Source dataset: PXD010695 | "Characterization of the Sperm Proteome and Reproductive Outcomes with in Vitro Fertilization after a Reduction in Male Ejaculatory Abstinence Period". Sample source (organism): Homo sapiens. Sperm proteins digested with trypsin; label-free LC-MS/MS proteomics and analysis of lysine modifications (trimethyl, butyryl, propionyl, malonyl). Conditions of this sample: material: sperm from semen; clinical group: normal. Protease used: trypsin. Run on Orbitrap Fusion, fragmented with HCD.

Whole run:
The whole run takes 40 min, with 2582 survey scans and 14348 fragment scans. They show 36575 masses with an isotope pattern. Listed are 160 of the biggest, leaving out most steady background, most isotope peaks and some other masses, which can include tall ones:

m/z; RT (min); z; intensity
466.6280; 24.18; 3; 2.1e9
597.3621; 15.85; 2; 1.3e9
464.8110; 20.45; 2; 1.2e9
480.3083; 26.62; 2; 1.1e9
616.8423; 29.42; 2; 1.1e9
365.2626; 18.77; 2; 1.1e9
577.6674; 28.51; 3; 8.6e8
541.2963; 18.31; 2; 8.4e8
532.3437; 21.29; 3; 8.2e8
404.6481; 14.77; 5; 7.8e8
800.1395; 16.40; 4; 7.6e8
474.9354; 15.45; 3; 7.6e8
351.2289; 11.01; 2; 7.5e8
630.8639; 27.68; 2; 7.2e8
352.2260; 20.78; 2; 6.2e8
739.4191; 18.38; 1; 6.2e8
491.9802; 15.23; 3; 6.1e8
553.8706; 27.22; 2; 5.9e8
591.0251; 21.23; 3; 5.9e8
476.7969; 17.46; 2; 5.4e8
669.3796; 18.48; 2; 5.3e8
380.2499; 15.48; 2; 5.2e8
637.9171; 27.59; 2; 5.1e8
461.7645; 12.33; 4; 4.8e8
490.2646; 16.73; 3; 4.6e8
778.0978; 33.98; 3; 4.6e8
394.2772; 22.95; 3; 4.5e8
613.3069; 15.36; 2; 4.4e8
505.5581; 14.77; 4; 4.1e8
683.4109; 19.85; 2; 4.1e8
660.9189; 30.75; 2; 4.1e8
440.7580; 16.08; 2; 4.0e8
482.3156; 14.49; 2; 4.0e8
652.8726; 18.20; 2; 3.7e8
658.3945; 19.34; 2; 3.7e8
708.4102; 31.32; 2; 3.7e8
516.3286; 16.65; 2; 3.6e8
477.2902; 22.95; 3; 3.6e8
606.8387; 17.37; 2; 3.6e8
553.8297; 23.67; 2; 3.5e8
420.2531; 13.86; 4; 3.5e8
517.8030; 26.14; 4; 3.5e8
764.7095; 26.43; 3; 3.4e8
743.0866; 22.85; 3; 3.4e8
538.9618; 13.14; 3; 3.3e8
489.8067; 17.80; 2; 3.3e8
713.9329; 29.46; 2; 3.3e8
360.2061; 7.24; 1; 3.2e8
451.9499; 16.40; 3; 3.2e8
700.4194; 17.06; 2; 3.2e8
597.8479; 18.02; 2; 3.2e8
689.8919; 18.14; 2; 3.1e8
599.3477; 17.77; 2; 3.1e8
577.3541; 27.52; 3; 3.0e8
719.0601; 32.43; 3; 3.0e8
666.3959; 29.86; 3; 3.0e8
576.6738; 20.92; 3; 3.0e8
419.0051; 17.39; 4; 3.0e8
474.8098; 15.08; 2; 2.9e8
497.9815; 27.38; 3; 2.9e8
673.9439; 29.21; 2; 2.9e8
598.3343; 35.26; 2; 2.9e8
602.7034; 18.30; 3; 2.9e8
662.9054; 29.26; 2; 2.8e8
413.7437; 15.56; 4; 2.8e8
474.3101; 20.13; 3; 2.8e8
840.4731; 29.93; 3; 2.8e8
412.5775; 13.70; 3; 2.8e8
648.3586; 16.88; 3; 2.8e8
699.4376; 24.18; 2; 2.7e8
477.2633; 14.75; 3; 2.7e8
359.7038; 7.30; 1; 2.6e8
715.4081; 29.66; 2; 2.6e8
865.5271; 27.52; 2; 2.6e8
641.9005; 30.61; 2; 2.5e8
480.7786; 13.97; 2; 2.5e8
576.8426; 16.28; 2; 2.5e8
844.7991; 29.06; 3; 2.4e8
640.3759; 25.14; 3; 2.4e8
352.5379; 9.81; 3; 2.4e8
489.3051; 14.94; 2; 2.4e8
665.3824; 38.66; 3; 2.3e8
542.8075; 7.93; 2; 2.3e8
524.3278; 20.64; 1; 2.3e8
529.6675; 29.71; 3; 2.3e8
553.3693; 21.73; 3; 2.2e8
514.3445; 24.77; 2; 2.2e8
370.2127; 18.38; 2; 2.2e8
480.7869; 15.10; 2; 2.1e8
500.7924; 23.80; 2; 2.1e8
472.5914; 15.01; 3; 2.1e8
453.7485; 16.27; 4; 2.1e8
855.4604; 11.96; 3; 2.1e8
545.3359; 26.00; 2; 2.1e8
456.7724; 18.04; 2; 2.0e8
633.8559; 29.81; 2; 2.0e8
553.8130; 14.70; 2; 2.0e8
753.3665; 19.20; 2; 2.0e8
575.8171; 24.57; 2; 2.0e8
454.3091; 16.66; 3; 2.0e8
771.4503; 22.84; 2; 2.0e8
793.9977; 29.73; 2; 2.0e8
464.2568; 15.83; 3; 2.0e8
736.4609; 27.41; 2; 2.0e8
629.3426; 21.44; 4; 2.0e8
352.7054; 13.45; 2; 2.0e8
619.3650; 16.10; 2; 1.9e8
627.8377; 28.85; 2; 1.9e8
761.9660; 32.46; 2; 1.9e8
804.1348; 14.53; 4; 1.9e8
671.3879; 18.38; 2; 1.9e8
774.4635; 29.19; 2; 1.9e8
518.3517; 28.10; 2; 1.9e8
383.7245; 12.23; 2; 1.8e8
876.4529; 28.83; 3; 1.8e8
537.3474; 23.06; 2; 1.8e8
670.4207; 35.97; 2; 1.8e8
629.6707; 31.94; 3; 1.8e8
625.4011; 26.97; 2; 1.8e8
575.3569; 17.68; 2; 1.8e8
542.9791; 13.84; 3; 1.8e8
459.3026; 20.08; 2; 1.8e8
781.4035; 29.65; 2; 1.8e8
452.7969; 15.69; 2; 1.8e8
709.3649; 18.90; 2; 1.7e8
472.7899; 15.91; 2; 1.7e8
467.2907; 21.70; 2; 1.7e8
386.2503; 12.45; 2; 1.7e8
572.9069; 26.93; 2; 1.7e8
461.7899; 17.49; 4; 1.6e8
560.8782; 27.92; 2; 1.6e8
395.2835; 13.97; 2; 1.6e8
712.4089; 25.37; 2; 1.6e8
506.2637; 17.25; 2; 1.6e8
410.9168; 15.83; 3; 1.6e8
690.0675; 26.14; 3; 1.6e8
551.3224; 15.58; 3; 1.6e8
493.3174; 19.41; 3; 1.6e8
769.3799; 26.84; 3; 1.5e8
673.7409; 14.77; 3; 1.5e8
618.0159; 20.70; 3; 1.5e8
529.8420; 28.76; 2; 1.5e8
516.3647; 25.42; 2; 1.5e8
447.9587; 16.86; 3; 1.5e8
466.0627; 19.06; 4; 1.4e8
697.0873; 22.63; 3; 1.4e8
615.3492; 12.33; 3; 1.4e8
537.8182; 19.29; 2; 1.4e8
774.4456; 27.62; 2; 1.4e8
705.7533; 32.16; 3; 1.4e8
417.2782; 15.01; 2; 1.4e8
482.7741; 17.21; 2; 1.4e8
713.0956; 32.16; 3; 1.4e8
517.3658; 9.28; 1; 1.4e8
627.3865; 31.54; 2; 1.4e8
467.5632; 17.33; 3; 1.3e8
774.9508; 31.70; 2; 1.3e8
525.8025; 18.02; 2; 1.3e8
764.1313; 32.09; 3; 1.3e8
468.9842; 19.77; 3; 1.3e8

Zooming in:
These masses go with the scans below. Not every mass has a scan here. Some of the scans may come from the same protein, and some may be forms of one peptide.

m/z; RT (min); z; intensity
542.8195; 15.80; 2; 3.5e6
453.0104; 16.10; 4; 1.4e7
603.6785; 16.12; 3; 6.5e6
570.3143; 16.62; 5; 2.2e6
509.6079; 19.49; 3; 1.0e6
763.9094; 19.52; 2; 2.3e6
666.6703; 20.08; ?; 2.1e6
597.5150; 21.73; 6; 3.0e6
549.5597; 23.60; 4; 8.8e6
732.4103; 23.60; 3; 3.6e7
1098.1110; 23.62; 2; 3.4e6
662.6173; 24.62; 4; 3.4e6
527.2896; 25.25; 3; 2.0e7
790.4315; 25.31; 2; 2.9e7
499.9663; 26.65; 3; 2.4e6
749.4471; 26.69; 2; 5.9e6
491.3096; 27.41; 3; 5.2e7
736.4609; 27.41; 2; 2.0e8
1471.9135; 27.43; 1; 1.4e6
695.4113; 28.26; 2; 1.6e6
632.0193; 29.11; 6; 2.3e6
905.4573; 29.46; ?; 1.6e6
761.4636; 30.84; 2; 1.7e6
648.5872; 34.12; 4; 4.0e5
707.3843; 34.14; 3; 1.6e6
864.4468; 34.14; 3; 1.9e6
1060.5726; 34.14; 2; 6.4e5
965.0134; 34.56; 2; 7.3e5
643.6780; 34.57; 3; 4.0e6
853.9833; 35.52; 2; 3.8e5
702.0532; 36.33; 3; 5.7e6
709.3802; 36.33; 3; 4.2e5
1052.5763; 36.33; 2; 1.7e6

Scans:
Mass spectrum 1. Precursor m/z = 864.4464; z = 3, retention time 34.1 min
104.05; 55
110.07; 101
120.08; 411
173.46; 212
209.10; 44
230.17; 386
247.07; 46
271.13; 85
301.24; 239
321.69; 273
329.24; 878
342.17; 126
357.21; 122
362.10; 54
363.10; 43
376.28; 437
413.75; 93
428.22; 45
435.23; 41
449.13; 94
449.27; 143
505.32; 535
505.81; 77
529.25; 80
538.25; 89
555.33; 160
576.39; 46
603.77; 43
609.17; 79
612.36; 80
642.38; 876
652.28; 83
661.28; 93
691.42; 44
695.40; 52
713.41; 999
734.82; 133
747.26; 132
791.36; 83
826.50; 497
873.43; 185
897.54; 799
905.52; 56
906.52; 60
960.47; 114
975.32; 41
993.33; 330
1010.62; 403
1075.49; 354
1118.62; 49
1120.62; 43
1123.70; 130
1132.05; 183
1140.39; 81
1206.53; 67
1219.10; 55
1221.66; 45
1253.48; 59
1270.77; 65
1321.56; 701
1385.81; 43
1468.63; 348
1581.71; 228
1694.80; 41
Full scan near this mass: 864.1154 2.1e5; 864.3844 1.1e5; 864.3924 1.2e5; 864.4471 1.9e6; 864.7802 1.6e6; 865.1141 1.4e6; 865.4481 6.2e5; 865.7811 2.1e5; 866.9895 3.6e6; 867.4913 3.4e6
Marked peaks:
  104.05 immonium M
  110.07 immonium H
  120.08 immonium F
  209.10 internal-AH
  230.17 tag ion
  247.07 internal-DM
  301.24 a1
  321.69 y3 2+
  329.24 b1
  357.21 y4 2+
  362.10 internal-DMD
  363.10 internal-C[Carbamidomethyl]SD
  376.28 y1
  413.75 y5 2+
  449.13 internal-SDMD
  449.27 y6 2+
  505.32 y2
  505.81 y7 2+
  555.33 b3
  612.36 b4
  642.38 y3
  695.40 b5-H2O
  826.50 y5
  873.43 b6
  897.54 y6
  960.47 b7
  1010.62 y7
  1075.49 b8
  1123.70 y8
  1132.05 y18 2+
  1206.53 b9
  1270.77 y9
  1321.56 b10
  1385.81 y10
  1468.63 b11
  1581.71 b12
  1694.80 b13
Peptide call: [TMT6plex]-VPEGTC[Carbamidomethyl]SDMDFLIALAHEK[TMT6plex]
Chance of being right: 99%
Protein: EF-hand domain-containing family member C2 (EFHC2, Q5JST6)

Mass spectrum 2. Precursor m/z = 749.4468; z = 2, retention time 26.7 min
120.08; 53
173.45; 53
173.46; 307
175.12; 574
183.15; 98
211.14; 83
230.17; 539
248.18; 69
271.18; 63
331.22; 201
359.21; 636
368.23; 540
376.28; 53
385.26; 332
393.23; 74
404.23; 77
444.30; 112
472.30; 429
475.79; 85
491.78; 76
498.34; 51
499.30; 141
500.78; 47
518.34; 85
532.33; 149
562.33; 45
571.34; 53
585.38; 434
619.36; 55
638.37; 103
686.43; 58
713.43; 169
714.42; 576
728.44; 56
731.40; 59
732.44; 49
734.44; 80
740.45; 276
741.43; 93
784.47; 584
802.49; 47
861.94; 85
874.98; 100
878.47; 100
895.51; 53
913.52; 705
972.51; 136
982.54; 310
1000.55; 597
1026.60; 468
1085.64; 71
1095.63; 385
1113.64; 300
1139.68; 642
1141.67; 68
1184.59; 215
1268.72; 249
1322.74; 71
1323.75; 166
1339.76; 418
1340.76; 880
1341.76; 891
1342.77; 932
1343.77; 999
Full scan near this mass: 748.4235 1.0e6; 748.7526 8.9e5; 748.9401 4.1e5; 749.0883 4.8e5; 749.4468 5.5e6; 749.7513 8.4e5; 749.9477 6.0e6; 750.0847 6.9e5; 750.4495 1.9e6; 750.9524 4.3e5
Marked peaks:
  175.12 y1
  183.15 internal-IP-CO
  211.14 internal-IP
  230.17 tag ion
  271.18 y2-NH3
  331.22 a1
  359.21 b1
  368.23 y3-NH3
  385.26 y3
  444.30 a2
  472.30 b2
  498.34 y4
  585.38 b3
  686.43 a4
  713.43 y6
  714.42 b4
  784.47 y7
  895.51 b6-H2O
  913.52 b6
  982.54 b7-H2O
  1000.55 b7
  1026.60 y9
  1085.64 a8
  1095.63 b8-H2O
  1113.64 b8
  1139.68 y10
Peptide call: [TMT6plex]-ELLEAQSIPLR
Chance of being right: 99%
Protein: Adenylate kinase 7 (AK7, Q96M32)

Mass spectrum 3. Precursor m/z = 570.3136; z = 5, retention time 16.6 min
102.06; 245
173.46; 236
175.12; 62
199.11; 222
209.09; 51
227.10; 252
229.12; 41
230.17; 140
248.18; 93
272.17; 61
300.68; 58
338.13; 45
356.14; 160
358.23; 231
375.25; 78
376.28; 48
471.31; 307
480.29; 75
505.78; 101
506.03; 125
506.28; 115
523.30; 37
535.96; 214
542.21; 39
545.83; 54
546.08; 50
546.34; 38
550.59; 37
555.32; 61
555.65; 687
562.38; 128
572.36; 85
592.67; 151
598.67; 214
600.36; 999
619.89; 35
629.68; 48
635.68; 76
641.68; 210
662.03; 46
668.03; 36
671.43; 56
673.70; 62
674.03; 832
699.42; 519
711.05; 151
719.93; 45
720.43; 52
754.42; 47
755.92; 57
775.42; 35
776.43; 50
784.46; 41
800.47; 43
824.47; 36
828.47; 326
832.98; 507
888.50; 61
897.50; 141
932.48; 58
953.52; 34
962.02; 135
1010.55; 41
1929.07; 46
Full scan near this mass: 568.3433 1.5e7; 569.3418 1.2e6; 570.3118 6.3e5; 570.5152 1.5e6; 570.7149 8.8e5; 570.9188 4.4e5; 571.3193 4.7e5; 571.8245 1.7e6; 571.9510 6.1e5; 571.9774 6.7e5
Marked peaks:
  102.06 immonium E
  175.12 y1
  199.11 internal-EP-CO
  209.09 internal-EP-H2O
  227.10 internal-EP
  229.12 internal-EV
  230.17 tag ion
  272.17 y2
  338.13 internal-EPE-H2O
  356.14 internal-EPE
  358.23 b1
  375.25 y5 3+
  471.31 b2
  480.29 y8 3+
  523.30 y9 3+
  542.21 internal-PEAEN[Deamidated]
  555.65 y10 3+
  562.38 y5 2+
  572.36 a3
  598.67 y11 3+
  600.36 b3
  619.89 y6 2+
  641.68 y12 3+
  671.43 a4
  674.03 y13 3+
  699.42 b4
  719.93 y8 2+
  720.43 y8 2+ iso1
  784.46 y9 2+
  800.47 a5
  824.47 y10-NH3 2+
  828.47 b5
  832.98 y10 2+
  888.50 y11-H2O 2+
  897.50 y11 2+
  953.52 y12-NH3 2+
  962.02 y12 2+
  1010.55 y13 2+
Peptide call: [TMT6plex]-QLEVEPEEPEAEN[Deamidated]K[TMT6plex]HK[TMT6plex]PR
Chance of being right: 99%
Protein: Lon protease homolog, mitochondrial (LONP1, P36776)

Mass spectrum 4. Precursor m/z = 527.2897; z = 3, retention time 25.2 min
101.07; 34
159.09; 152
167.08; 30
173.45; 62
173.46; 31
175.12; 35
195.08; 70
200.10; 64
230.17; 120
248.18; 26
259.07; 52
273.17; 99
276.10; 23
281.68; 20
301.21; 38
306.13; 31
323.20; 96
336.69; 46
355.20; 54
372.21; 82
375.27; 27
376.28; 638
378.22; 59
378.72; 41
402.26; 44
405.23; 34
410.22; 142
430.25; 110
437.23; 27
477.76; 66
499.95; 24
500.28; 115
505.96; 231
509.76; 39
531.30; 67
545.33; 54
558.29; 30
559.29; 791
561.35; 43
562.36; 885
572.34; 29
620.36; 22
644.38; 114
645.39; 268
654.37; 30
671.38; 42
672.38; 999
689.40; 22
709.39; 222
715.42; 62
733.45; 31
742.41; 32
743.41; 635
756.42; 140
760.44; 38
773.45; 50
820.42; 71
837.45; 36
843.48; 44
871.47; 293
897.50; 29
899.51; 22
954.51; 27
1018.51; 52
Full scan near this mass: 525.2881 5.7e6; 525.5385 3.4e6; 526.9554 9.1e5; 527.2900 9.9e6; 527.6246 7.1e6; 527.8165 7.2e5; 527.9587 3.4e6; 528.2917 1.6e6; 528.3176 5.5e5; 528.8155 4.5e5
Marked peaks:
  101.07 immonium Q
  159.09 immonium W
  200.10 internal-AQ
  230.17 tag ion
  273.17 y2-NH3 2+
  276.10 internal-QM[Oxidation]
  281.68 y2 2+
  301.21 b1
  323.20 y3-CH4SO 2+
  355.20 y3 2+
  376.28 y1
  402.26 a2
  430.25 b2
  505.96 prec-CH4SO 3+
  531.30 a3
  545.33 y2-NH3
  559.29 b3
  562.36 y2
  644.38 a4
  645.39 y3-CH4SO
  654.37 b4-H2O
  672.38 b4
  709.39 y3
  715.42 a5
  743.41 b5
  773.45 y4-CH4SO
  820.42 y4-NH3
  837.45 y4
  843.48 a6
  871.47 b6
  954.51 b7-CH4SO
  1018.51 b7
Peptide call: [TMT6plex]-AEELAQM[Oxidation]WK[TMT6plex]
Chance of being right: 99%
Protein: Ropporin-1A (ROPN1, Q9HAT0) (or a close relative)

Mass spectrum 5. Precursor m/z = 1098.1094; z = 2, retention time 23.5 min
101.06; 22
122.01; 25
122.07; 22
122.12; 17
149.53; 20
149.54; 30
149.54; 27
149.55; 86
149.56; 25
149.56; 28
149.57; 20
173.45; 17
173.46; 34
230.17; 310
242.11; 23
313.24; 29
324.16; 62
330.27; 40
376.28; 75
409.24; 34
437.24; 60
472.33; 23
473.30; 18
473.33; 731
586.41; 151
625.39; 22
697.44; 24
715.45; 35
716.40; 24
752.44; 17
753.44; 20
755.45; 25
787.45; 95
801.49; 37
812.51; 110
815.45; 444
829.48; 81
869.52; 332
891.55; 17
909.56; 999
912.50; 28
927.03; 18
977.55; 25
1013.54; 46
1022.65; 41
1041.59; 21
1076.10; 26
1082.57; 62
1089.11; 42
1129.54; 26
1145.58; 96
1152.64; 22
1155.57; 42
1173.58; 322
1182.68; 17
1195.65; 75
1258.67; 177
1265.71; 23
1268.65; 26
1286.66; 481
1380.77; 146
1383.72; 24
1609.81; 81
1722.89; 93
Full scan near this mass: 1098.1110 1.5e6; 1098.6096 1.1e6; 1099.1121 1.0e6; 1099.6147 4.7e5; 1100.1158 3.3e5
Marked peaks:
  230.17 tag ion
  242.11 b2
  324.16 internal-PPE
  376.28 y1
  437.24 internal-IPPE
  473.30 internal-DK[TMT6plex]
  473.33 y2
  586.41 y3
  697.44 y4-H2O
  715.45 y4
  716.40 internal-K[TMT6plex]PTC[Carbamidomethyl]
  787.45 a5
  812.51 y5
  815.45 b5
  869.52 y11 2+
  891.55 y6-H2O
  909.56 y6
  912.50 b6
  927.03 y12 2+
  977.55 y13 2+
  1013.54 b7
  1022.65 y7
  1041.59 y14 2+
  1089.11 prec-H2O 2+
  1145.58 a8
  1155.57 b8-H2O
  1173.58 b8
  1182.68 y8
  1258.67 a9
  1265.71 y9-H2O
  1268.65 b9-H2O
  1286.66 b9
  1380.77 y10
  1383.72 b10
  1609.81 b12
  1722.89 b13
Peptide call: [Acetyl]-AQTDK[TMT6plex]PTC[Carbamidomethyl]IPPELPK[TMT6plex]
Chance of being right: 99%
Protein: Ropporin-1A (ROPN1, Q9HAT0) (or a close relative)

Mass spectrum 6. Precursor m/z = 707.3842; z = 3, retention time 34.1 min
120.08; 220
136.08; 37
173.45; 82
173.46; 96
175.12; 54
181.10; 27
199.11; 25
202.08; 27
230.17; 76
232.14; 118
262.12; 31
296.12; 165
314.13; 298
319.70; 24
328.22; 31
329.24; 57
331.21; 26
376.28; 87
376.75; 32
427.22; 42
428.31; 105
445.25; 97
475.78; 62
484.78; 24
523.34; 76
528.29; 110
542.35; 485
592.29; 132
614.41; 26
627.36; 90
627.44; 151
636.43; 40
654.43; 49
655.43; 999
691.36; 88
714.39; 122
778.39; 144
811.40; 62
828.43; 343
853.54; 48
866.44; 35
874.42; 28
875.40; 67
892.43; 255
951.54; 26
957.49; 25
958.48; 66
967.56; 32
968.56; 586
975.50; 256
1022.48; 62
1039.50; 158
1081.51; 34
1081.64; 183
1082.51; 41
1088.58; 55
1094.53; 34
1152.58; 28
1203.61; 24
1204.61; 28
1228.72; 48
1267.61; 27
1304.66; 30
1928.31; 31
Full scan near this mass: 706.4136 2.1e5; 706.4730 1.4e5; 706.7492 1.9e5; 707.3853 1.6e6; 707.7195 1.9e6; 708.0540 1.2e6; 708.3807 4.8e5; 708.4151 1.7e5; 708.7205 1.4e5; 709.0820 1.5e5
Marked peaks:
  120.08 immonium F
  175.12 y1
  181.10 internal-PT-H2O
  199.11 internal-PT
  202.08 internal-NS
  230.17 tag ion
  232.14 y2
  262.12 internal-FN
  296.12 internal-PTD-H2O
  314.13 internal-PTD
  329.24 b1
  331.21 y3
  427.22 internal-LPTD
  428.31 b2
  445.25 y4
  528.29 y5-CH4SO
  542.35 b3
  592.29 y5
  627.36 y6-CH4SO
  627.44 a4
  655.43 b4
  691.36 y6
  714.39 y7-CH4SO
  778.39 y7
  828.43 y8-CH4SO
  853.54 b6
  874.42 y8-H2O
  875.40 y8-NH3
  892.43 y8
  951.54 b7-NH3
  968.56 b7
  975.50 y9-CH4SO
  1022.48 y9-NH3
  1039.50 y9
  1081.64 b8
  1088.58 y10-CH4SO
  1152.58 y10
  1203.61 y11-CH4SO
  1204.61 y11-CH4SO iso1
  1228.72 b9
  1267.61 y11
  1304.66 y12-CH4SO
Peptide call: [TMT6plex]-VVNLPTDLFNSVM[Oxidation]NVGR
Chance of being right: 99%
Protein: Ropporin-1A (ROPN1, Q9HAT0) (or a close relative)

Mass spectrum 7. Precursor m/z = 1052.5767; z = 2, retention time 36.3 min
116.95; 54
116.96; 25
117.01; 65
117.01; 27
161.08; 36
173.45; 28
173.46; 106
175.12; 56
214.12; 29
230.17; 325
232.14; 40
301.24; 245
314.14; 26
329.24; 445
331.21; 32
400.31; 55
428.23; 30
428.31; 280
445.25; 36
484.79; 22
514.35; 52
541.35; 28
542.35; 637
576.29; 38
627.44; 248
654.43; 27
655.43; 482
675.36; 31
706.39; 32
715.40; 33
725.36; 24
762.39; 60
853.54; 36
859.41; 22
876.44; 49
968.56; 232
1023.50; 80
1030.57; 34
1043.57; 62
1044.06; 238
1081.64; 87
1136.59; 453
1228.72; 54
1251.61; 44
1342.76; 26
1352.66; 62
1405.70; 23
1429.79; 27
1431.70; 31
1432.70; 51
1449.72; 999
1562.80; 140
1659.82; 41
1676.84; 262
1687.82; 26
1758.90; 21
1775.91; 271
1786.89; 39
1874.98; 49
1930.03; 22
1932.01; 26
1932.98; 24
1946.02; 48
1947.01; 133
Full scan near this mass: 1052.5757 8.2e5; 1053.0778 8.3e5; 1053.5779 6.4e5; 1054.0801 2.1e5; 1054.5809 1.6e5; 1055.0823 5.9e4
Relative to scan 6, this peptide measures about 15.99 Da lighter. The peaks in common include scan 6's b6, b7, b8, b9, y1, y2, y3 and y4. Moved by the same mass: that scan's y5 to 576.29, y6 to 675.36, y7 to 762.39, y8 to 876.44, y9 to 1023.50.
Marked peaks:
  175.12 y1
  214.12 internal-VN
  230.17 tag ion
  232.14 y2
  301.24 a1
  314.14 internal-PTD
  329.24 b1
  331.21 y3
  400.31 a2
  428.23 y4-NH3
  428.31 b2
  445.25 y4
  514.35 a3
  542.35 b3
  576.29 y5
  627.44 a4
  655.43 b4
  675.36 y6
  725.36 y13 2+
  762.39 y7
  853.54 b6
  859.41 y8-NH3
  876.44 y8
  968.56 b7
  1023.50 y9
  1043.57 prec-H2O 2+
  1044.06 prec-NH3 2+
  1081.64 b8
  1136.59 y10
  1228.72 b9
  1251.61 y11
  1342.76 b10
  1352.66 y12
  1429.79 b11
  1431.70 y13-H2O
  1432.70 y13-NH3
  1449.72 y13
  1562.80 y14
  1659.82 y15-NH3
  1676.84 y15
  1758.90 y16-NH3
  1775.91 y16
  1930.03 b16
Peptide call: [TMT6plex]-VVNLPTDLFNSVMNVGR
Chance of being right: 99%
Protein: Ropporin-1A (ROPN1, Q9HAT0) (or a close relative)

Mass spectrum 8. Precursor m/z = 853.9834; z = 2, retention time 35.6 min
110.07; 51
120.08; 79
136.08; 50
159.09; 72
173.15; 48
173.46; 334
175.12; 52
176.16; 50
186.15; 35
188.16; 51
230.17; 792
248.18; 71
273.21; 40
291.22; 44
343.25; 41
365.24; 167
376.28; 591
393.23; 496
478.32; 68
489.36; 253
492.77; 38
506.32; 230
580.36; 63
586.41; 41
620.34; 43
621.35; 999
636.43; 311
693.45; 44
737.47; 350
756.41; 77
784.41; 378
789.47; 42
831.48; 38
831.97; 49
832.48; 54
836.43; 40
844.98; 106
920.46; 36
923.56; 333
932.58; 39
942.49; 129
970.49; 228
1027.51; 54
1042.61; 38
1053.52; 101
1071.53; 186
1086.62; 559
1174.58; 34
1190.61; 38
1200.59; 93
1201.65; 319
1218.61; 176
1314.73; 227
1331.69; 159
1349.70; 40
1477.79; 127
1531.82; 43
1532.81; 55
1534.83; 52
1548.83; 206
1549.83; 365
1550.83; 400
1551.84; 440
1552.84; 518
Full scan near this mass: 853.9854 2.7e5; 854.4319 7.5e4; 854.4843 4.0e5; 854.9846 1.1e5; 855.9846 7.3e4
Marked peaks:
  120.08 immonium F
  136.08 immonium Y
  159.09 immonium W
  230.17 tag ion
  365.24 a1
  376.28 y1
  393.23 b1
  478.32 a2
  489.36 y2
  506.32 b2
  621.35 b3
  636.43 y3
  737.47 y4
  756.41 a4
  784.41 b4
  844.98 prec-H2O 2+
  923.56 y5
  942.49 a5
  970.49 b5
  1053.52 b6-H2O
  1071.53 b6
  1086.62 y6
  1190.61 a7
  1200.59 b7-H2O
  1201.65 y7
  1218.61 b7
  1314.73 y8
  1331.69 b8
Peptide call: [TMT6plex]-YIDYWTFLK[TMT6plex]
Chance of being right: 99%
Protein: EF-hand domain-containing family member C2 (EFHC2, Q5JST6)

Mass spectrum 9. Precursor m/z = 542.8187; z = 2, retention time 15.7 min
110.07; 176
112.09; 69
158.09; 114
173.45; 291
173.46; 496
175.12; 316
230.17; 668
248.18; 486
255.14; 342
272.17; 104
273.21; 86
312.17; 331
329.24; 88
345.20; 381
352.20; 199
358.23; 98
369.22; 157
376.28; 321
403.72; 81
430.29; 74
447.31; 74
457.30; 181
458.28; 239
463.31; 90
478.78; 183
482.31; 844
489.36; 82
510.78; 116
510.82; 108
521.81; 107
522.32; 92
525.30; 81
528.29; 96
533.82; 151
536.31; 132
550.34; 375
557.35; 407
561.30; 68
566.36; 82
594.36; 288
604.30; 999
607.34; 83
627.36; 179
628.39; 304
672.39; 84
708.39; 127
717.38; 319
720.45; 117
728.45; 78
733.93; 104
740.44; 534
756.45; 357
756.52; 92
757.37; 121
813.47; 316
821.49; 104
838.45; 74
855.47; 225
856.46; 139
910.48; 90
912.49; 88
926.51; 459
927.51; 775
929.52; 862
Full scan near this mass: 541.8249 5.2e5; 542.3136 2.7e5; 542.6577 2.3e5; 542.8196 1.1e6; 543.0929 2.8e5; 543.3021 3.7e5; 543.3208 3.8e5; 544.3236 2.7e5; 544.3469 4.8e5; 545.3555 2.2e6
Marked peaks:
  112.09 immonium R-NH3
  158.09 y1-NH3
  175.12 y1
  230.17 tag ion
  255.14 y2-NH3
  272.17 y2
  312.17 y3-NH3
  345.20 b1
  430.29 a2
  458.28 b2
  528.29 y5
  533.82 prec-H2O 2+
  557.35 b3
  627.36 y6
  628.39 b4
  728.45 a5
  740.44 y7
  756.45 b5
  813.47 b6
Peptide call: [TMT6plex]-DLVAQGPR
Chance of being right: 99%
Protein: Cytoplasmic dynein 2 heavy chain 1 (DYNC2H1, Q8NCM8)

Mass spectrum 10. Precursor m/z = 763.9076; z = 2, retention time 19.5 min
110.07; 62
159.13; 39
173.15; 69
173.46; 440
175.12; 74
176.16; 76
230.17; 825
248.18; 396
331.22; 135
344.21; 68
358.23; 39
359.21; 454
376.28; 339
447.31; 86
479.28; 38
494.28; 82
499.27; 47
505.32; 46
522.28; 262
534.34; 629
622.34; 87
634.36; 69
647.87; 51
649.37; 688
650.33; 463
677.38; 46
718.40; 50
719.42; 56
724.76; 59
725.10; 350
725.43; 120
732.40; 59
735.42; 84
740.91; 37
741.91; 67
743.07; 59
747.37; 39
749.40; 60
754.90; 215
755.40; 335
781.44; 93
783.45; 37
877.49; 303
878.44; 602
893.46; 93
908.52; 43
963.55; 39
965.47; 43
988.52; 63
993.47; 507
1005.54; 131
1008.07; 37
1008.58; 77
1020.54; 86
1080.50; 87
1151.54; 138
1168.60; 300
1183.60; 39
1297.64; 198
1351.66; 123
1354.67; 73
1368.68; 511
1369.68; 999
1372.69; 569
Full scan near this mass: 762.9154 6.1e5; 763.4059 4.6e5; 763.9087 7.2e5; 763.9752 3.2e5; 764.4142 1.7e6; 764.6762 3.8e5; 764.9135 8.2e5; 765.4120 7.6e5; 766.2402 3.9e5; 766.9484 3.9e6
Marked peaks:
  230.17 tag ion
  344.21 b1
  376.28 y1
  479.28 a2
  505.32 y2
  634.36 y3
  677.38 b4
  754.90 prec-H2O 2+
  755.40 prec-NH3 2+
  893.46 b6
  1020.54 y7
  1151.54 b8
  1183.60 y8
Peptide call: [TMT6plex]-NYGLTDEEK[TMT6plex]
Chance of being right: 90%
Protein: Adenylate kinase 7 (AK7, Q96M32)

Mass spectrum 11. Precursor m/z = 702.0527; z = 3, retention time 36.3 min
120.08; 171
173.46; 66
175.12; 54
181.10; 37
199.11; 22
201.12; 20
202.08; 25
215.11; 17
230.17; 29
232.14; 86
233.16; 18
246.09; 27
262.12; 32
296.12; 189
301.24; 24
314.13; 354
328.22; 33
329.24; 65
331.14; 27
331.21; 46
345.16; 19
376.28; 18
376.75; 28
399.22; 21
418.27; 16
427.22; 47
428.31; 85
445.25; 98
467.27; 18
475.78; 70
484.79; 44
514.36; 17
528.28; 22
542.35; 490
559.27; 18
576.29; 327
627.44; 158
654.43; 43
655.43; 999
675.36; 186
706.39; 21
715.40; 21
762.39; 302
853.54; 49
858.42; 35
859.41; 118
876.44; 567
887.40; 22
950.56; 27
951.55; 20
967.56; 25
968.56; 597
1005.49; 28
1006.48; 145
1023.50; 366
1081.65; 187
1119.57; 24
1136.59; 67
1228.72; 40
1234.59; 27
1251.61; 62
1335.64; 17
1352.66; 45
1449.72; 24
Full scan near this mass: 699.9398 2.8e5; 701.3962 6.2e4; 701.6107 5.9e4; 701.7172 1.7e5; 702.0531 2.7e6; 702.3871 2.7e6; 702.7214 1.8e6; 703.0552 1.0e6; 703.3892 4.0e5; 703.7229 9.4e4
Same neutral mass as scan 7, in a different charge state and at about the same time. Recurring here: that scan's y6, y7, y8, y9, y10, y11, y12 and y13.
Marked peaks:
  120.08 immonium F
  175.12 y1
  181.10 internal-PT-H2O
  199.11 internal-PT
  202.08 internal-NS
  215.11 y2-NH3
  230.17 tag ion
  232.14 y2
  246.09 internal-MN
  262.12 internal-FN
  296.12 internal-PTD-H2O
  301.24 a1
  314.13 internal-PTD
  329.24 b1
  331.21 y3
  345.16 internal-VMN
  427.22 internal-LPTD
  428.31 b2
  445.25 y4
  514.36 a3
  542.35 b3
  559.27 y5-NH3
  576.29 y5
  627.44 a4
  655.43 b4
  675.36 y6
  762.39 y7
  853.54 b6
  858.42 y8-H2O
  859.41 y8-NH3
  876.44 y8
  950.56 b7-H2O
  968.56 b7
  1005.49 y9-H2O
  1006.48 y9-NH3
  1023.50 y9
  1081.65 b8
  1119.57 y10-NH3
  1136.59 y10
  1228.72 b9
  1234.59 y11-NH3
  1251.61 y11
  1335.64 y12-NH3
  1352.66 y12
  1449.72 y13
Peptide call: [TMT6plex]-VVNLPTDLFNSVMNVGR
Chance of being right: 99%
Protein: Ropporin-1A (ROPN1, Q9HAT0) (or a close relative)

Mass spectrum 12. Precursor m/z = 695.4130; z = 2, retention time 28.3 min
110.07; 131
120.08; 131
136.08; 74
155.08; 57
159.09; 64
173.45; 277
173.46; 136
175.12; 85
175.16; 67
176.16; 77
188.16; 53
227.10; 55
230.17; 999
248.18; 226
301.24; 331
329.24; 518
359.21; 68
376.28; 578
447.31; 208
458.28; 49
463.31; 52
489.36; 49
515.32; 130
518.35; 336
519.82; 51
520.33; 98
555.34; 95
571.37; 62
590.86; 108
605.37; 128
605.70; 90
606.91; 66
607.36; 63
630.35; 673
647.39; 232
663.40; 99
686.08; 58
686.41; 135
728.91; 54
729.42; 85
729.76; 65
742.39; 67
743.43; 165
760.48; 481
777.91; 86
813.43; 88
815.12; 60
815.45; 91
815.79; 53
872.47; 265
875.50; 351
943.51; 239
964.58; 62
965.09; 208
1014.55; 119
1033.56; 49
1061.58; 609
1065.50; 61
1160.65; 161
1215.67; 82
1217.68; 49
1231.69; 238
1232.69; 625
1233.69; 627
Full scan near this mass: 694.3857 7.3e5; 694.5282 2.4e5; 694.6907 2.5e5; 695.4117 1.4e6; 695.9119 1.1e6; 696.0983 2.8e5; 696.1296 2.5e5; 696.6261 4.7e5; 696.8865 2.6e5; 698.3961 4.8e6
Marked peaks:
  159.09 immonium W
  230.17 tag ion
  301.24 a1
  329.24 b1
  376.28 y1
  447.31 y2
  515.32 b2
  518.35 y3
  630.35 b3
  647.39 y4
  686.41 prec-H2O 2+
  743.43 b4
  760.48 y5
  872.47 b5
  875.50 y6
  943.51 b6
  1014.55 b7
  1061.58 y7
Peptide call: [TMT6plex]-VWDLEAAK[TMT6plex]
Chance of being right: 99%
Protein: Katanin p80 WD40 repeat-containing subunit B1 (KATNB1, Q9BVA0)

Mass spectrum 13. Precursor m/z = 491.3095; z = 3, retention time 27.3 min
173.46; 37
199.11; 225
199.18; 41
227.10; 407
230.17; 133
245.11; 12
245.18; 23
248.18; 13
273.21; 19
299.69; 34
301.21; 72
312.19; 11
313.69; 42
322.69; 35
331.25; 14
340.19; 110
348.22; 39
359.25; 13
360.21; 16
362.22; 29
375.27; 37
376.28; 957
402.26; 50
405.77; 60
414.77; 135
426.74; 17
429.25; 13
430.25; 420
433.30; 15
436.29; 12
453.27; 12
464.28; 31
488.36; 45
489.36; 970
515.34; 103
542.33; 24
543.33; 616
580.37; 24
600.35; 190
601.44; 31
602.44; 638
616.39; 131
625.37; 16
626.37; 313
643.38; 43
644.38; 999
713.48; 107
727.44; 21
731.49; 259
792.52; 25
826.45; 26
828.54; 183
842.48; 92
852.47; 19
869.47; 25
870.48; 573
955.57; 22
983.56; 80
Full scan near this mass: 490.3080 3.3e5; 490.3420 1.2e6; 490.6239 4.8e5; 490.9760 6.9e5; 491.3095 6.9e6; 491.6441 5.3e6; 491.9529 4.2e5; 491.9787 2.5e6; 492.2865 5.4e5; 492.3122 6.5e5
Marked peaks:
  199.11 internal-TP
  227.10 internal-PE
  230.17 tag ion
  245.18 y2 2+
  273.21 a1
  301.21 b1
  312.19 internal-LTP
  340.19 internal-PEL
  359.25 y1-NH3
  376.28 y1
  402.26 a2
  405.77 y5-H2O 2+
  414.77 y5 2+
  430.25 b2
  453.27 internal-PELL
  489.36 y2
  515.34 a3
  543.33 b3
  602.44 y3
  616.39 a4
  626.37 b4-H2O
  644.38 b4
  713.48 y4-H2O
  731.49 y4
  828.54 y5
  842.48 a6
  852.47 b6-H2O
  870.48 b6
  955.57 a7
  983.56 b7
Peptide call: [TMT6plex]-AELTPELLK[TMT6plex]
Chance of being right: 99%
Protein: Ropporin-1A (ROPN1, Q9HAT0) (or a close relative)

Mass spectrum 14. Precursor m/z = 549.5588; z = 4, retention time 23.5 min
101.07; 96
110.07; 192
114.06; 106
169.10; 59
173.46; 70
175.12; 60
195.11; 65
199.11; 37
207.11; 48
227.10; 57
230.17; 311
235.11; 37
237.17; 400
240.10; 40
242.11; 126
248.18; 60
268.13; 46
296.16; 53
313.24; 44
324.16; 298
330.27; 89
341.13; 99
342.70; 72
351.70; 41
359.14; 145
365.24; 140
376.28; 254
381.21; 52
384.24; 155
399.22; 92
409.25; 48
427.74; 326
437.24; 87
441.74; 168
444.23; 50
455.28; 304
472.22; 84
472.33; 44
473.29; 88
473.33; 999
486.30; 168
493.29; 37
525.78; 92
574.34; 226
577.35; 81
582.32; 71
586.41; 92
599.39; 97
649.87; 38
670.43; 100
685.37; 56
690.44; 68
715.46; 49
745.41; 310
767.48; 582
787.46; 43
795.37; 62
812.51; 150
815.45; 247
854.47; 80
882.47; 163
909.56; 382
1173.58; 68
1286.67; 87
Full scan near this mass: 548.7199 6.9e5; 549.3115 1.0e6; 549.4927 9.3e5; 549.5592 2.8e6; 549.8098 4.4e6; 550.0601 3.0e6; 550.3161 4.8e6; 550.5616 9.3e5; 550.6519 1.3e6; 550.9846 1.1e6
The same neutral mass as scan 5, in a different charge state and at about the same time. The peaks in common include scan 5's b8, b9, y1, y2, y3, y4, y5 and y6.
Marked peaks:
  101.07 immonium Q
  114.06 b1
  230.17 tag ion
  237.17 y2 2+
  242.11 b2
  324.16 internal-PPE
  341.13 internal-PTC[Carbamidomethyl]-H2O
  359.14 internal-PTC[Carbamidomethyl]
  376.28 y1
  399.22 b5-H2O 2+
  437.24 internal-IPPE
  455.28 y6 2+
  472.22 internal-PTC[Carbamidomethyl]I
  473.33 y2
  574.34 internal-TDK[TMT6plex]
  586.41 y3
  715.46 y4
  787.46 a5
  812.51 y5
  815.45 b5
  909.56 y6
  1173.58 b8
  1286.67 b9
Peptide call: [Acetyl]-AQTDK[TMT6plex]PTC[Carbamidomethyl]IPPELPK[TMT6plex]
Chance of being right: 99%
Protein: Ropporin-1A (ROPN1, Q9HAT0) (or a close relative)

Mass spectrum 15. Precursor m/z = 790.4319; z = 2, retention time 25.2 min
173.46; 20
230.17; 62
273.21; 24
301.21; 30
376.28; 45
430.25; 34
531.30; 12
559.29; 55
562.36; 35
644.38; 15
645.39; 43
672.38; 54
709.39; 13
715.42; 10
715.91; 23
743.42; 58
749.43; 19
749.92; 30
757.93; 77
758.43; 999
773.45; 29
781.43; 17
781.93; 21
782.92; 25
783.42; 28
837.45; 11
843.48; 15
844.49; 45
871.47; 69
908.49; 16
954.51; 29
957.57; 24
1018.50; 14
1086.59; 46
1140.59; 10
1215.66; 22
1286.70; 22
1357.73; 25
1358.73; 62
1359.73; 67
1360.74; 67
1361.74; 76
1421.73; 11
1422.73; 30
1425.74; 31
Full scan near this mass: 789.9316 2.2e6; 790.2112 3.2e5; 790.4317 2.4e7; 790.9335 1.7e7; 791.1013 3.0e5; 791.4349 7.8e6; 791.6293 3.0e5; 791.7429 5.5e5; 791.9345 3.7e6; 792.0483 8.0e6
Same neutral mass as scan 4, in a different charge state and at about the same time. The peaks in common include scan 4's b4, b5, b6, b7, y1, y2, y3 and y4.
Marked peaks:
  230.17 tag ion
  273.21 a1
  301.21 b1
  376.28 y1
  430.25 b2
  531.30 a3
  559.29 b3
  562.36 y2
  644.38 a4
  645.39 y3-CH4SO
  672.38 b4
  709.39 y3
  715.42 a5
  743.42 b5
  758.43 prec-CH4SO 2+
  773.45 y4-CH4SO
  781.43 prec-H2O 2+
  781.93 prec-H2O 2+ iso1
  837.45 y4
  843.48 a6
  844.49 y5-CH4SO
  871.47 b6
  908.49 y5
  954.51 b7-CH4SO
  957.57 y6-CH4SO
  1018.50 b7
  1140.59 b8-CH4SO
  1215.66 y8-CH4SO
Peptide call: [TMT6plex]-AEELAQM[Oxidation]WK[TMT6plex]
Chance of being right: 99%
Protein: Ropporin-1A (ROPN1, Q9HAT0) (or a close relative)

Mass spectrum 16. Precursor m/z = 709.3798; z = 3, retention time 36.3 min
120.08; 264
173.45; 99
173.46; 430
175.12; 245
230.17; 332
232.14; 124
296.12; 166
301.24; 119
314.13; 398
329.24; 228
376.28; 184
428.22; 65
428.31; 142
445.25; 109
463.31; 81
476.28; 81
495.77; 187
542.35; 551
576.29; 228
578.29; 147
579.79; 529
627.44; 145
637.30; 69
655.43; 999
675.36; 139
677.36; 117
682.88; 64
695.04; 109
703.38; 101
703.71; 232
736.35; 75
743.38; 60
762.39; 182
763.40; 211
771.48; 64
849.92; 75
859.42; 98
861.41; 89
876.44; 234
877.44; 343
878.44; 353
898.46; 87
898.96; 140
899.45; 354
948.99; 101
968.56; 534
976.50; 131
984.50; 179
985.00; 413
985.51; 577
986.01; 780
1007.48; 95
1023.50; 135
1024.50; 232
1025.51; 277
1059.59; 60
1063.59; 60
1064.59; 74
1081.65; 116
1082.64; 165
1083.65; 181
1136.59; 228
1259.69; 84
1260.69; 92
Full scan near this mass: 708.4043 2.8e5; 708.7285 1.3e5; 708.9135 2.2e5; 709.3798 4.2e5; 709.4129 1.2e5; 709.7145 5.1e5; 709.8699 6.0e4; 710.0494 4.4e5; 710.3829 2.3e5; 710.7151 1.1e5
Against scan 7, the neutral mass is about 21.98 Da heavier. Shared peaks include scan 7's y2, y4, y5, y6, y7, y8, y9 and y10. Moved by the same mass, divided by the ion's charge: scan 7's y13 2+ to 736.35.
Marked peaks:
  120.08 immonium F
  175.12 y1
  230.17 tag ion
  232.14 y2
  301.24 a1
  329.24 b1
  428.22 y4-NH3
  428.31 b2
  445.25 y4
  542.35 b3
  576.29 y5
  627.44 a4
  637.30 y11 2+
  655.43 b4
  675.36 y6
  703.38 prec-H2O 3+
  703.71 prec-NH3 3+
  736.35 y13 2+
  762.39 y7
  849.92 y15 2+
  859.42 y8-NH3
  876.44 y8
  899.45 y16 2+
  1023.50 y9
  1136.59 y10
Peptide call: [TMT6plex]-VVNLPTDLFNSVMNVGR with a sodium ion in place of a proton (+21.982 Da) (unlocalised)
Chance of being right: 90%
Protein: Ropporin-1A (ROPN1, Q9HAT0) (or a close relative)

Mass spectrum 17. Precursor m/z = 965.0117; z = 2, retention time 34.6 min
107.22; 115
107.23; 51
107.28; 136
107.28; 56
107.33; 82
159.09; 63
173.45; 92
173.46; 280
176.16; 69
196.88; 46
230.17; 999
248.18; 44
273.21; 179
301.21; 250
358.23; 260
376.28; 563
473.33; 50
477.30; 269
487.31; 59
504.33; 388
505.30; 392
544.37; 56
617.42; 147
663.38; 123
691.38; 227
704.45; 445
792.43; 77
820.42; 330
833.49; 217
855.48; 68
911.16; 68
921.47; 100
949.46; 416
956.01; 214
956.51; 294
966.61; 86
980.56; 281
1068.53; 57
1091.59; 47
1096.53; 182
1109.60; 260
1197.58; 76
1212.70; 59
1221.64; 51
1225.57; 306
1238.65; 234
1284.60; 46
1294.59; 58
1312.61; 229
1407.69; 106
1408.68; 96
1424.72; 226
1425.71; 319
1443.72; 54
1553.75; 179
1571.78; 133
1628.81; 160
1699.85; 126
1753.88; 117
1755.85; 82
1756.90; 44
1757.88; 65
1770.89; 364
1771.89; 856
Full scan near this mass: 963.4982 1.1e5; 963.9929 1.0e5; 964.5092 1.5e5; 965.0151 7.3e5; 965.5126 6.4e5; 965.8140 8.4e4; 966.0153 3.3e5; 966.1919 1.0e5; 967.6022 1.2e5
Marked peaks:
  159.09 immonium W
  230.17 tag ion
  273.21 a1
  301.21 b1
  358.23 b2
  376.28 y1
  477.30 a3
  487.31 y2-NH3
  504.33 y2
  505.30 b3
  617.42 y3
  663.38 a4
  691.38 b4
  704.45 y4
  792.43 a5
  820.42 b5
  833.49 y5
  921.47 a6
  949.46 b6
  956.01 prec-H2O 2+
  956.51 prec-NH3 2+
  980.56 y6
  1068.53 a7
  1091.59 y7-H2O
  1096.53 b7
  1109.60 y7
  1197.58 a8
  1225.57 b8
  1238.65 y8
  1294.59 b9-H2O
  1312.61 b9
  1424.72 y9
  1425.71 y9 iso1
  1553.75 b11
  1628.81 y11
Peptide call: [TMT6plex]-AGFWEEFESLQK[TMT6plex]
Chance of being right: 99%
Protein: Tyrosine-protein phosphatase non-receptor type 6 (PTPN6, P29350)

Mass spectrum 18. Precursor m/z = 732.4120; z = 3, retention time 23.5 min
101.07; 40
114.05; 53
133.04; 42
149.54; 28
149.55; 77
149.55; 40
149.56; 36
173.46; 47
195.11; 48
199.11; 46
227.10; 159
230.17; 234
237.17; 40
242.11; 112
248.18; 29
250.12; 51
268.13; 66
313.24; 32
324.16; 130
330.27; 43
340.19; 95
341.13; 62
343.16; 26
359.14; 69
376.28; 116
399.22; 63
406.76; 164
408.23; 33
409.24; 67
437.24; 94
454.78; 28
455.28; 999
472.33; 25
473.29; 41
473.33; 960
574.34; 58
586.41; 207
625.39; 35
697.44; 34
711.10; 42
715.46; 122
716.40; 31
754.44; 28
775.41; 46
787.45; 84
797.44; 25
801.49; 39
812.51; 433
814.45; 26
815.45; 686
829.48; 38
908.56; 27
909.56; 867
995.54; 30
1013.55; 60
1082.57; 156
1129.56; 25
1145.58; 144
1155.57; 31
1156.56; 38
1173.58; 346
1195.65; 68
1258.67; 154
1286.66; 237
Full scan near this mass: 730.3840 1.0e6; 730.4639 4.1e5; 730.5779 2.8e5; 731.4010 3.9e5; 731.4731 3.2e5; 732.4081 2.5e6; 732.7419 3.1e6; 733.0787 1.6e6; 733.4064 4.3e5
Same neutral mass as scan 14, in a different charge state and at about the same time. Shared peaks include scan 14's y1, y2, y2 2+, y3, y4, y5, y6 and y6 2+.
Marked peaks:
  101.07 immonium Q
  114.05 b1
  133.04 immonium C(cam)
  195.11 internal-PP
  199.11 internal-PT
  227.10 internal-PE
  230.17 tag ion
  237.17 y2 2+
  242.11 b2
  324.16 internal-PPE
  340.19 internal-PEL
  341.13 internal-PTC[Carbamidomethyl]-H2O
  343.16 b3
  359.14 internal-PTC[Carbamidomethyl]
  376.28 y1
  399.22 b5-H2O 2+
  406.76 y5 2+
  408.23 b5 2+
  437.24 internal-IPPE
  455.28 y6 2+
  473.29 internal-DK[TMT6plex]
  473.33 y2
  574.34 internal-TDK[TMT6plex]
  586.41 y3
  697.44 y4-H2O
  715.46 y4
  716.40 internal-K[TMT6plex]PTC[Carbamidomethyl]
  787.45 a5
  797.44 b5-H2O
  812.51 y5
  815.45 b5
  909.56 y6
  995.54 b7-H2O
  1013.55 b7
  1145.58 a8
  1155.57 b8-H2O
  1173.58 b8
  1258.67 a9
  1286.66 b9
Peptide call: [Acetyl]-AQTDK[TMT6plex]PTC[Carbamidomethyl]IPPELPK[TMT6plex]
Chance of being right: 99%
Protein: Ropporin-1A (ROPN1, Q9HAT0) (or a close relative)

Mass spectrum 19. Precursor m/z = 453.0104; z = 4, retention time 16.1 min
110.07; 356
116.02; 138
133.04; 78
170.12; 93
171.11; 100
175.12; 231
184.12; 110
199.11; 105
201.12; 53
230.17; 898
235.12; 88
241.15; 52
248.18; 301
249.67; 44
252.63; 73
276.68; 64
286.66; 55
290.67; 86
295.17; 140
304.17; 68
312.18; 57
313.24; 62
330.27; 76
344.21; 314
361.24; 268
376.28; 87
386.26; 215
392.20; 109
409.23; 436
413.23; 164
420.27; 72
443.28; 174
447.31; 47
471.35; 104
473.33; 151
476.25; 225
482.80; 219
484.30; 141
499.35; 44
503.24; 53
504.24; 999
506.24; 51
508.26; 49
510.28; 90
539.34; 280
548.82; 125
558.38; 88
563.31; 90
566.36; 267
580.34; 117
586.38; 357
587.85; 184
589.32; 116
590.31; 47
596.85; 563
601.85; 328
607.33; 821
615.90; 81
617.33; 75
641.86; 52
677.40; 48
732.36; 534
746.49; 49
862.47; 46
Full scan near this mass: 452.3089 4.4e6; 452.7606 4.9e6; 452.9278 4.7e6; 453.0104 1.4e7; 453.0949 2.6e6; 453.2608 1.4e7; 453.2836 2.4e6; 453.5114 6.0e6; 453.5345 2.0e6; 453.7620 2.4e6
Marked peaks:
  110.07 immonium H
  133.04 immonium C(cam)
  171.11 internal-PT-CO
  175.12 y1
  199.11 internal-PT
  230.17 tag ion
  235.12 internal-PH
  304.17 y5 2+
  312.18 y2
  344.21 b1
  392.20 y3-NH3
  409.23 y3
  471.35 internal-LK[TMT6plex]
  476.25 a2
  482.80 y6 2+
  504.24 b2
  510.28 y4
  539.34 y7 2+
  586.38 internal-DLK[TMT6plex]
  587.85 y8-H2O 2+
  596.85 y8 2+
  601.85 b6 2+
  607.33 y5
  617.33 b3
  641.86 b7-NH3 2+
  732.36 b4
Peptide call: [TMT6plex]-NC[Carbamidomethyl]IDLK[TMT6plex]PTPHR
Chance of being right: 99%
Protein: EF-hand domain-containing family member C2 (EFHC2, Q5JST6)

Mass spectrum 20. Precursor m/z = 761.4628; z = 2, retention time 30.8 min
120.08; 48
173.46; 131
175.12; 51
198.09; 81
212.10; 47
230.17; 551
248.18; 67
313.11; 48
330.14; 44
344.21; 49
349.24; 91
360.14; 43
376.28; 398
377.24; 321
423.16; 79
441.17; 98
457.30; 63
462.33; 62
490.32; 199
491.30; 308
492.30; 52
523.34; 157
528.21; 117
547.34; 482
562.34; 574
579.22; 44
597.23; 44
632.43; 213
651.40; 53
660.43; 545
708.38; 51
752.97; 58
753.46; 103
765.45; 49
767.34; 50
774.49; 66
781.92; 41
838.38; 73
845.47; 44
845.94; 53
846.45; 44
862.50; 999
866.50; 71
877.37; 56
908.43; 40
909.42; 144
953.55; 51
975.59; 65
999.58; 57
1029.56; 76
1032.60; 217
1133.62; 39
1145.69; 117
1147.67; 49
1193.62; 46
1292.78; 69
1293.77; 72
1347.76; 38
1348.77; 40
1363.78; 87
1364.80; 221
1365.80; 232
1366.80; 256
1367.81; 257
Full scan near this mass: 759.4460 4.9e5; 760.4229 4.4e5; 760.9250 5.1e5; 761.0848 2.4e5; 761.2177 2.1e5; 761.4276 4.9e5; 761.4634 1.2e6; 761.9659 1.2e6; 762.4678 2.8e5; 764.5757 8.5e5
Marked peaks:
  120.08 immonium F
  212.10 internal-PN
  230.17 tag ion
  349.24 a1
  376.28 y1
  377.24 b1
  462.33 a2
  490.32 b2
  523.34 y2
  547.34 b3
  632.43 a4
  651.40 y3
  660.43 b4
  765.45 y4
  845.47 y5-NH3
  862.50 y5
  975.59 y6
  999.58 b7
  1032.60 y7
  1145.69 y8
Peptide call: [TMT6plex]-FIGIPNQFK[TMT6plex]
Chance of being right: 99%
Protein: Cytoplasmic dynein 2 heavy chain 1 (DYNC2H1, Q8NCM8)

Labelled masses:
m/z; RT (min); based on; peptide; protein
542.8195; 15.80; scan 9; [TMT6plex]-DLVAQGPR; DYNC2H1
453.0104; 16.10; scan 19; [TMT6plex]-NC[Carbamidomethyl]IDLK[TMT6plex]PTPHR; EFHC2
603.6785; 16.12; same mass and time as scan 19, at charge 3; [TMT6plex]-NC[Carbamidomethyl]IDLK[TMT6plex]PTPHR; EFHC2
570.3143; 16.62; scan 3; [TMT6plex]-QLEVEPEEPEAEN[Deamidated]K[TMT6plex]HK[TMT6plex]PR; LONP1
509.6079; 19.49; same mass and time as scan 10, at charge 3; [TMT6plex]-NYGLTDEEK[TMT6plex]; AK7
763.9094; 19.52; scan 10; [TMT6plex]-NYGLTDEEK[TMT6plex]; AK7
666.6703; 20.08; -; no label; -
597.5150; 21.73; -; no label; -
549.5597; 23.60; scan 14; [Acetyl]-AQTDK[TMT6plex]PTC[Carbamidomethyl]IPPELPK[TMT6plex]; ROPN1 (or a close relative)
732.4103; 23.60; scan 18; [Acetyl]-AQTDK[TMT6plex]PTC[Carbamidomethyl]IPPELPK[TMT6plex]; ROPN1 (or a close relative)
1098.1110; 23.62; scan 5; [Acetyl]-AQTDK[TMT6plex]PTC[Carbamidomethyl]IPPELPK[TMT6plex]; ROPN1 (or a close relative)
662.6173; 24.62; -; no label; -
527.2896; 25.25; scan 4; [TMT6plex]-AEELAQM[Oxidation]WK[TMT6plex]; ROPN1 (or a close relative)
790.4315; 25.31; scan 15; [TMT6plex]-AEELAQM[Oxidation]WK[TMT6plex]; ROPN1 (or a close relative)
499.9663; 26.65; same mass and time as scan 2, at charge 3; [TMT6plex]-ELLEAQSIPLR; AK7
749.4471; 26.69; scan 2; [TMT6plex]-ELLEAQSIPLR; AK7
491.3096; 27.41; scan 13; [TMT6plex]-AELTPELLK[TMT6plex]; ROPN1 (or a close relative)
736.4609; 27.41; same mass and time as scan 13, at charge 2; [TMT6plex]-AELTPELLK[TMT6plex]; ROPN1 (or a close relative)
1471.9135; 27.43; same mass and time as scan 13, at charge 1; [TMT6plex]-AELTPELLK[TMT6plex]; ROPN1 (or a close relative)
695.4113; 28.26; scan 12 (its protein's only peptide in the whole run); [TMT6plex]-VWDLEAAK[TMT6plex]; KATNB1 (rests on one peptide)
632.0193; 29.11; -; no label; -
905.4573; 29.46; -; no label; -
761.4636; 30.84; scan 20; [TMT6plex]-FIGIPNQFK[TMT6plex]; DYNC2H1
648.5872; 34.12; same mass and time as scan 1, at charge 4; [TMT6plex]-VPEGTC[Carbamidomethyl]SDMDFLIALAHEK[TMT6plex]; EFHC2
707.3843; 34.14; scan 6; [TMT6plex]-VVNLPTDLFNSVM[Oxidation]NVGR; ROPN1 (or a close relative)
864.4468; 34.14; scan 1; [TMT6plex]-VPEGTC[Carbamidomethyl]SDMDFLIALAHEK[TMT6plex]; EFHC2
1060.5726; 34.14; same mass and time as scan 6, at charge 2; [TMT6plex]-VVNLPTDLFNSVM[Oxidation]NVGR; ROPN1 (or a close relative)
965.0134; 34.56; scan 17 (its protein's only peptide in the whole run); [TMT6plex]-AGFWEEFESLQK[TMT6plex]; PTPN6 (rests on one peptide)
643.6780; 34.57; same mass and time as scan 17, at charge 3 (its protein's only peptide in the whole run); [TMT6plex]-AGFWEEFESLQK[TMT6plex]; PTPN6 (rests on one peptide)
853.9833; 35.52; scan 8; [TMT6plex]-YIDYWTFLK[TMT6plex]; EFHC2
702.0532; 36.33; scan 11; [TMT6plex]-VVNLPTDLFNSVMNVGR; ROPN1 (or a close relative)
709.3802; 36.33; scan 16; [TMT6plex]-VVNLPTDLFNSVMNVGR + a sodium ion in place of a proton (+21.982 Da) (site open); ROPN1 (or a close relative)
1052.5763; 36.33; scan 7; [TMT6plex]-VVNLPTDLFNSVMNVGR; ROPN1 (or a close relative)

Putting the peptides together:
- Scans 1, 8 and 19: 3 peptides of EF-hand domain-containing family member C2 (EFHC2, Q5JST6). These scans cover residues 406-416, 609-627 and 733-741 of its 749 residues.
- Scans 2 and 10: 2 peptides of Adenylate kinase 7 (AK7, Q96M32). These scans cover residues 610-618 and 671-681 of its 723 residues.
- Scans 4, 5, 6, 7, 11, 13, 14, 15, 16 and 18: 4 peptides of Ropporin-1A (ROPN1, Q9HAT0). These scans cover residues 2-16, 65-73 and 87-112 of its 212 residues. Each could also come from a close relative.
- Scans 9 and 20: 2 peptides of Cytoplasmic dynein 2 heavy chain 1 (DYNC2H1, Q8NCM8). These scans cover residues 806-814 and 3343-3350 of its 4307 residues.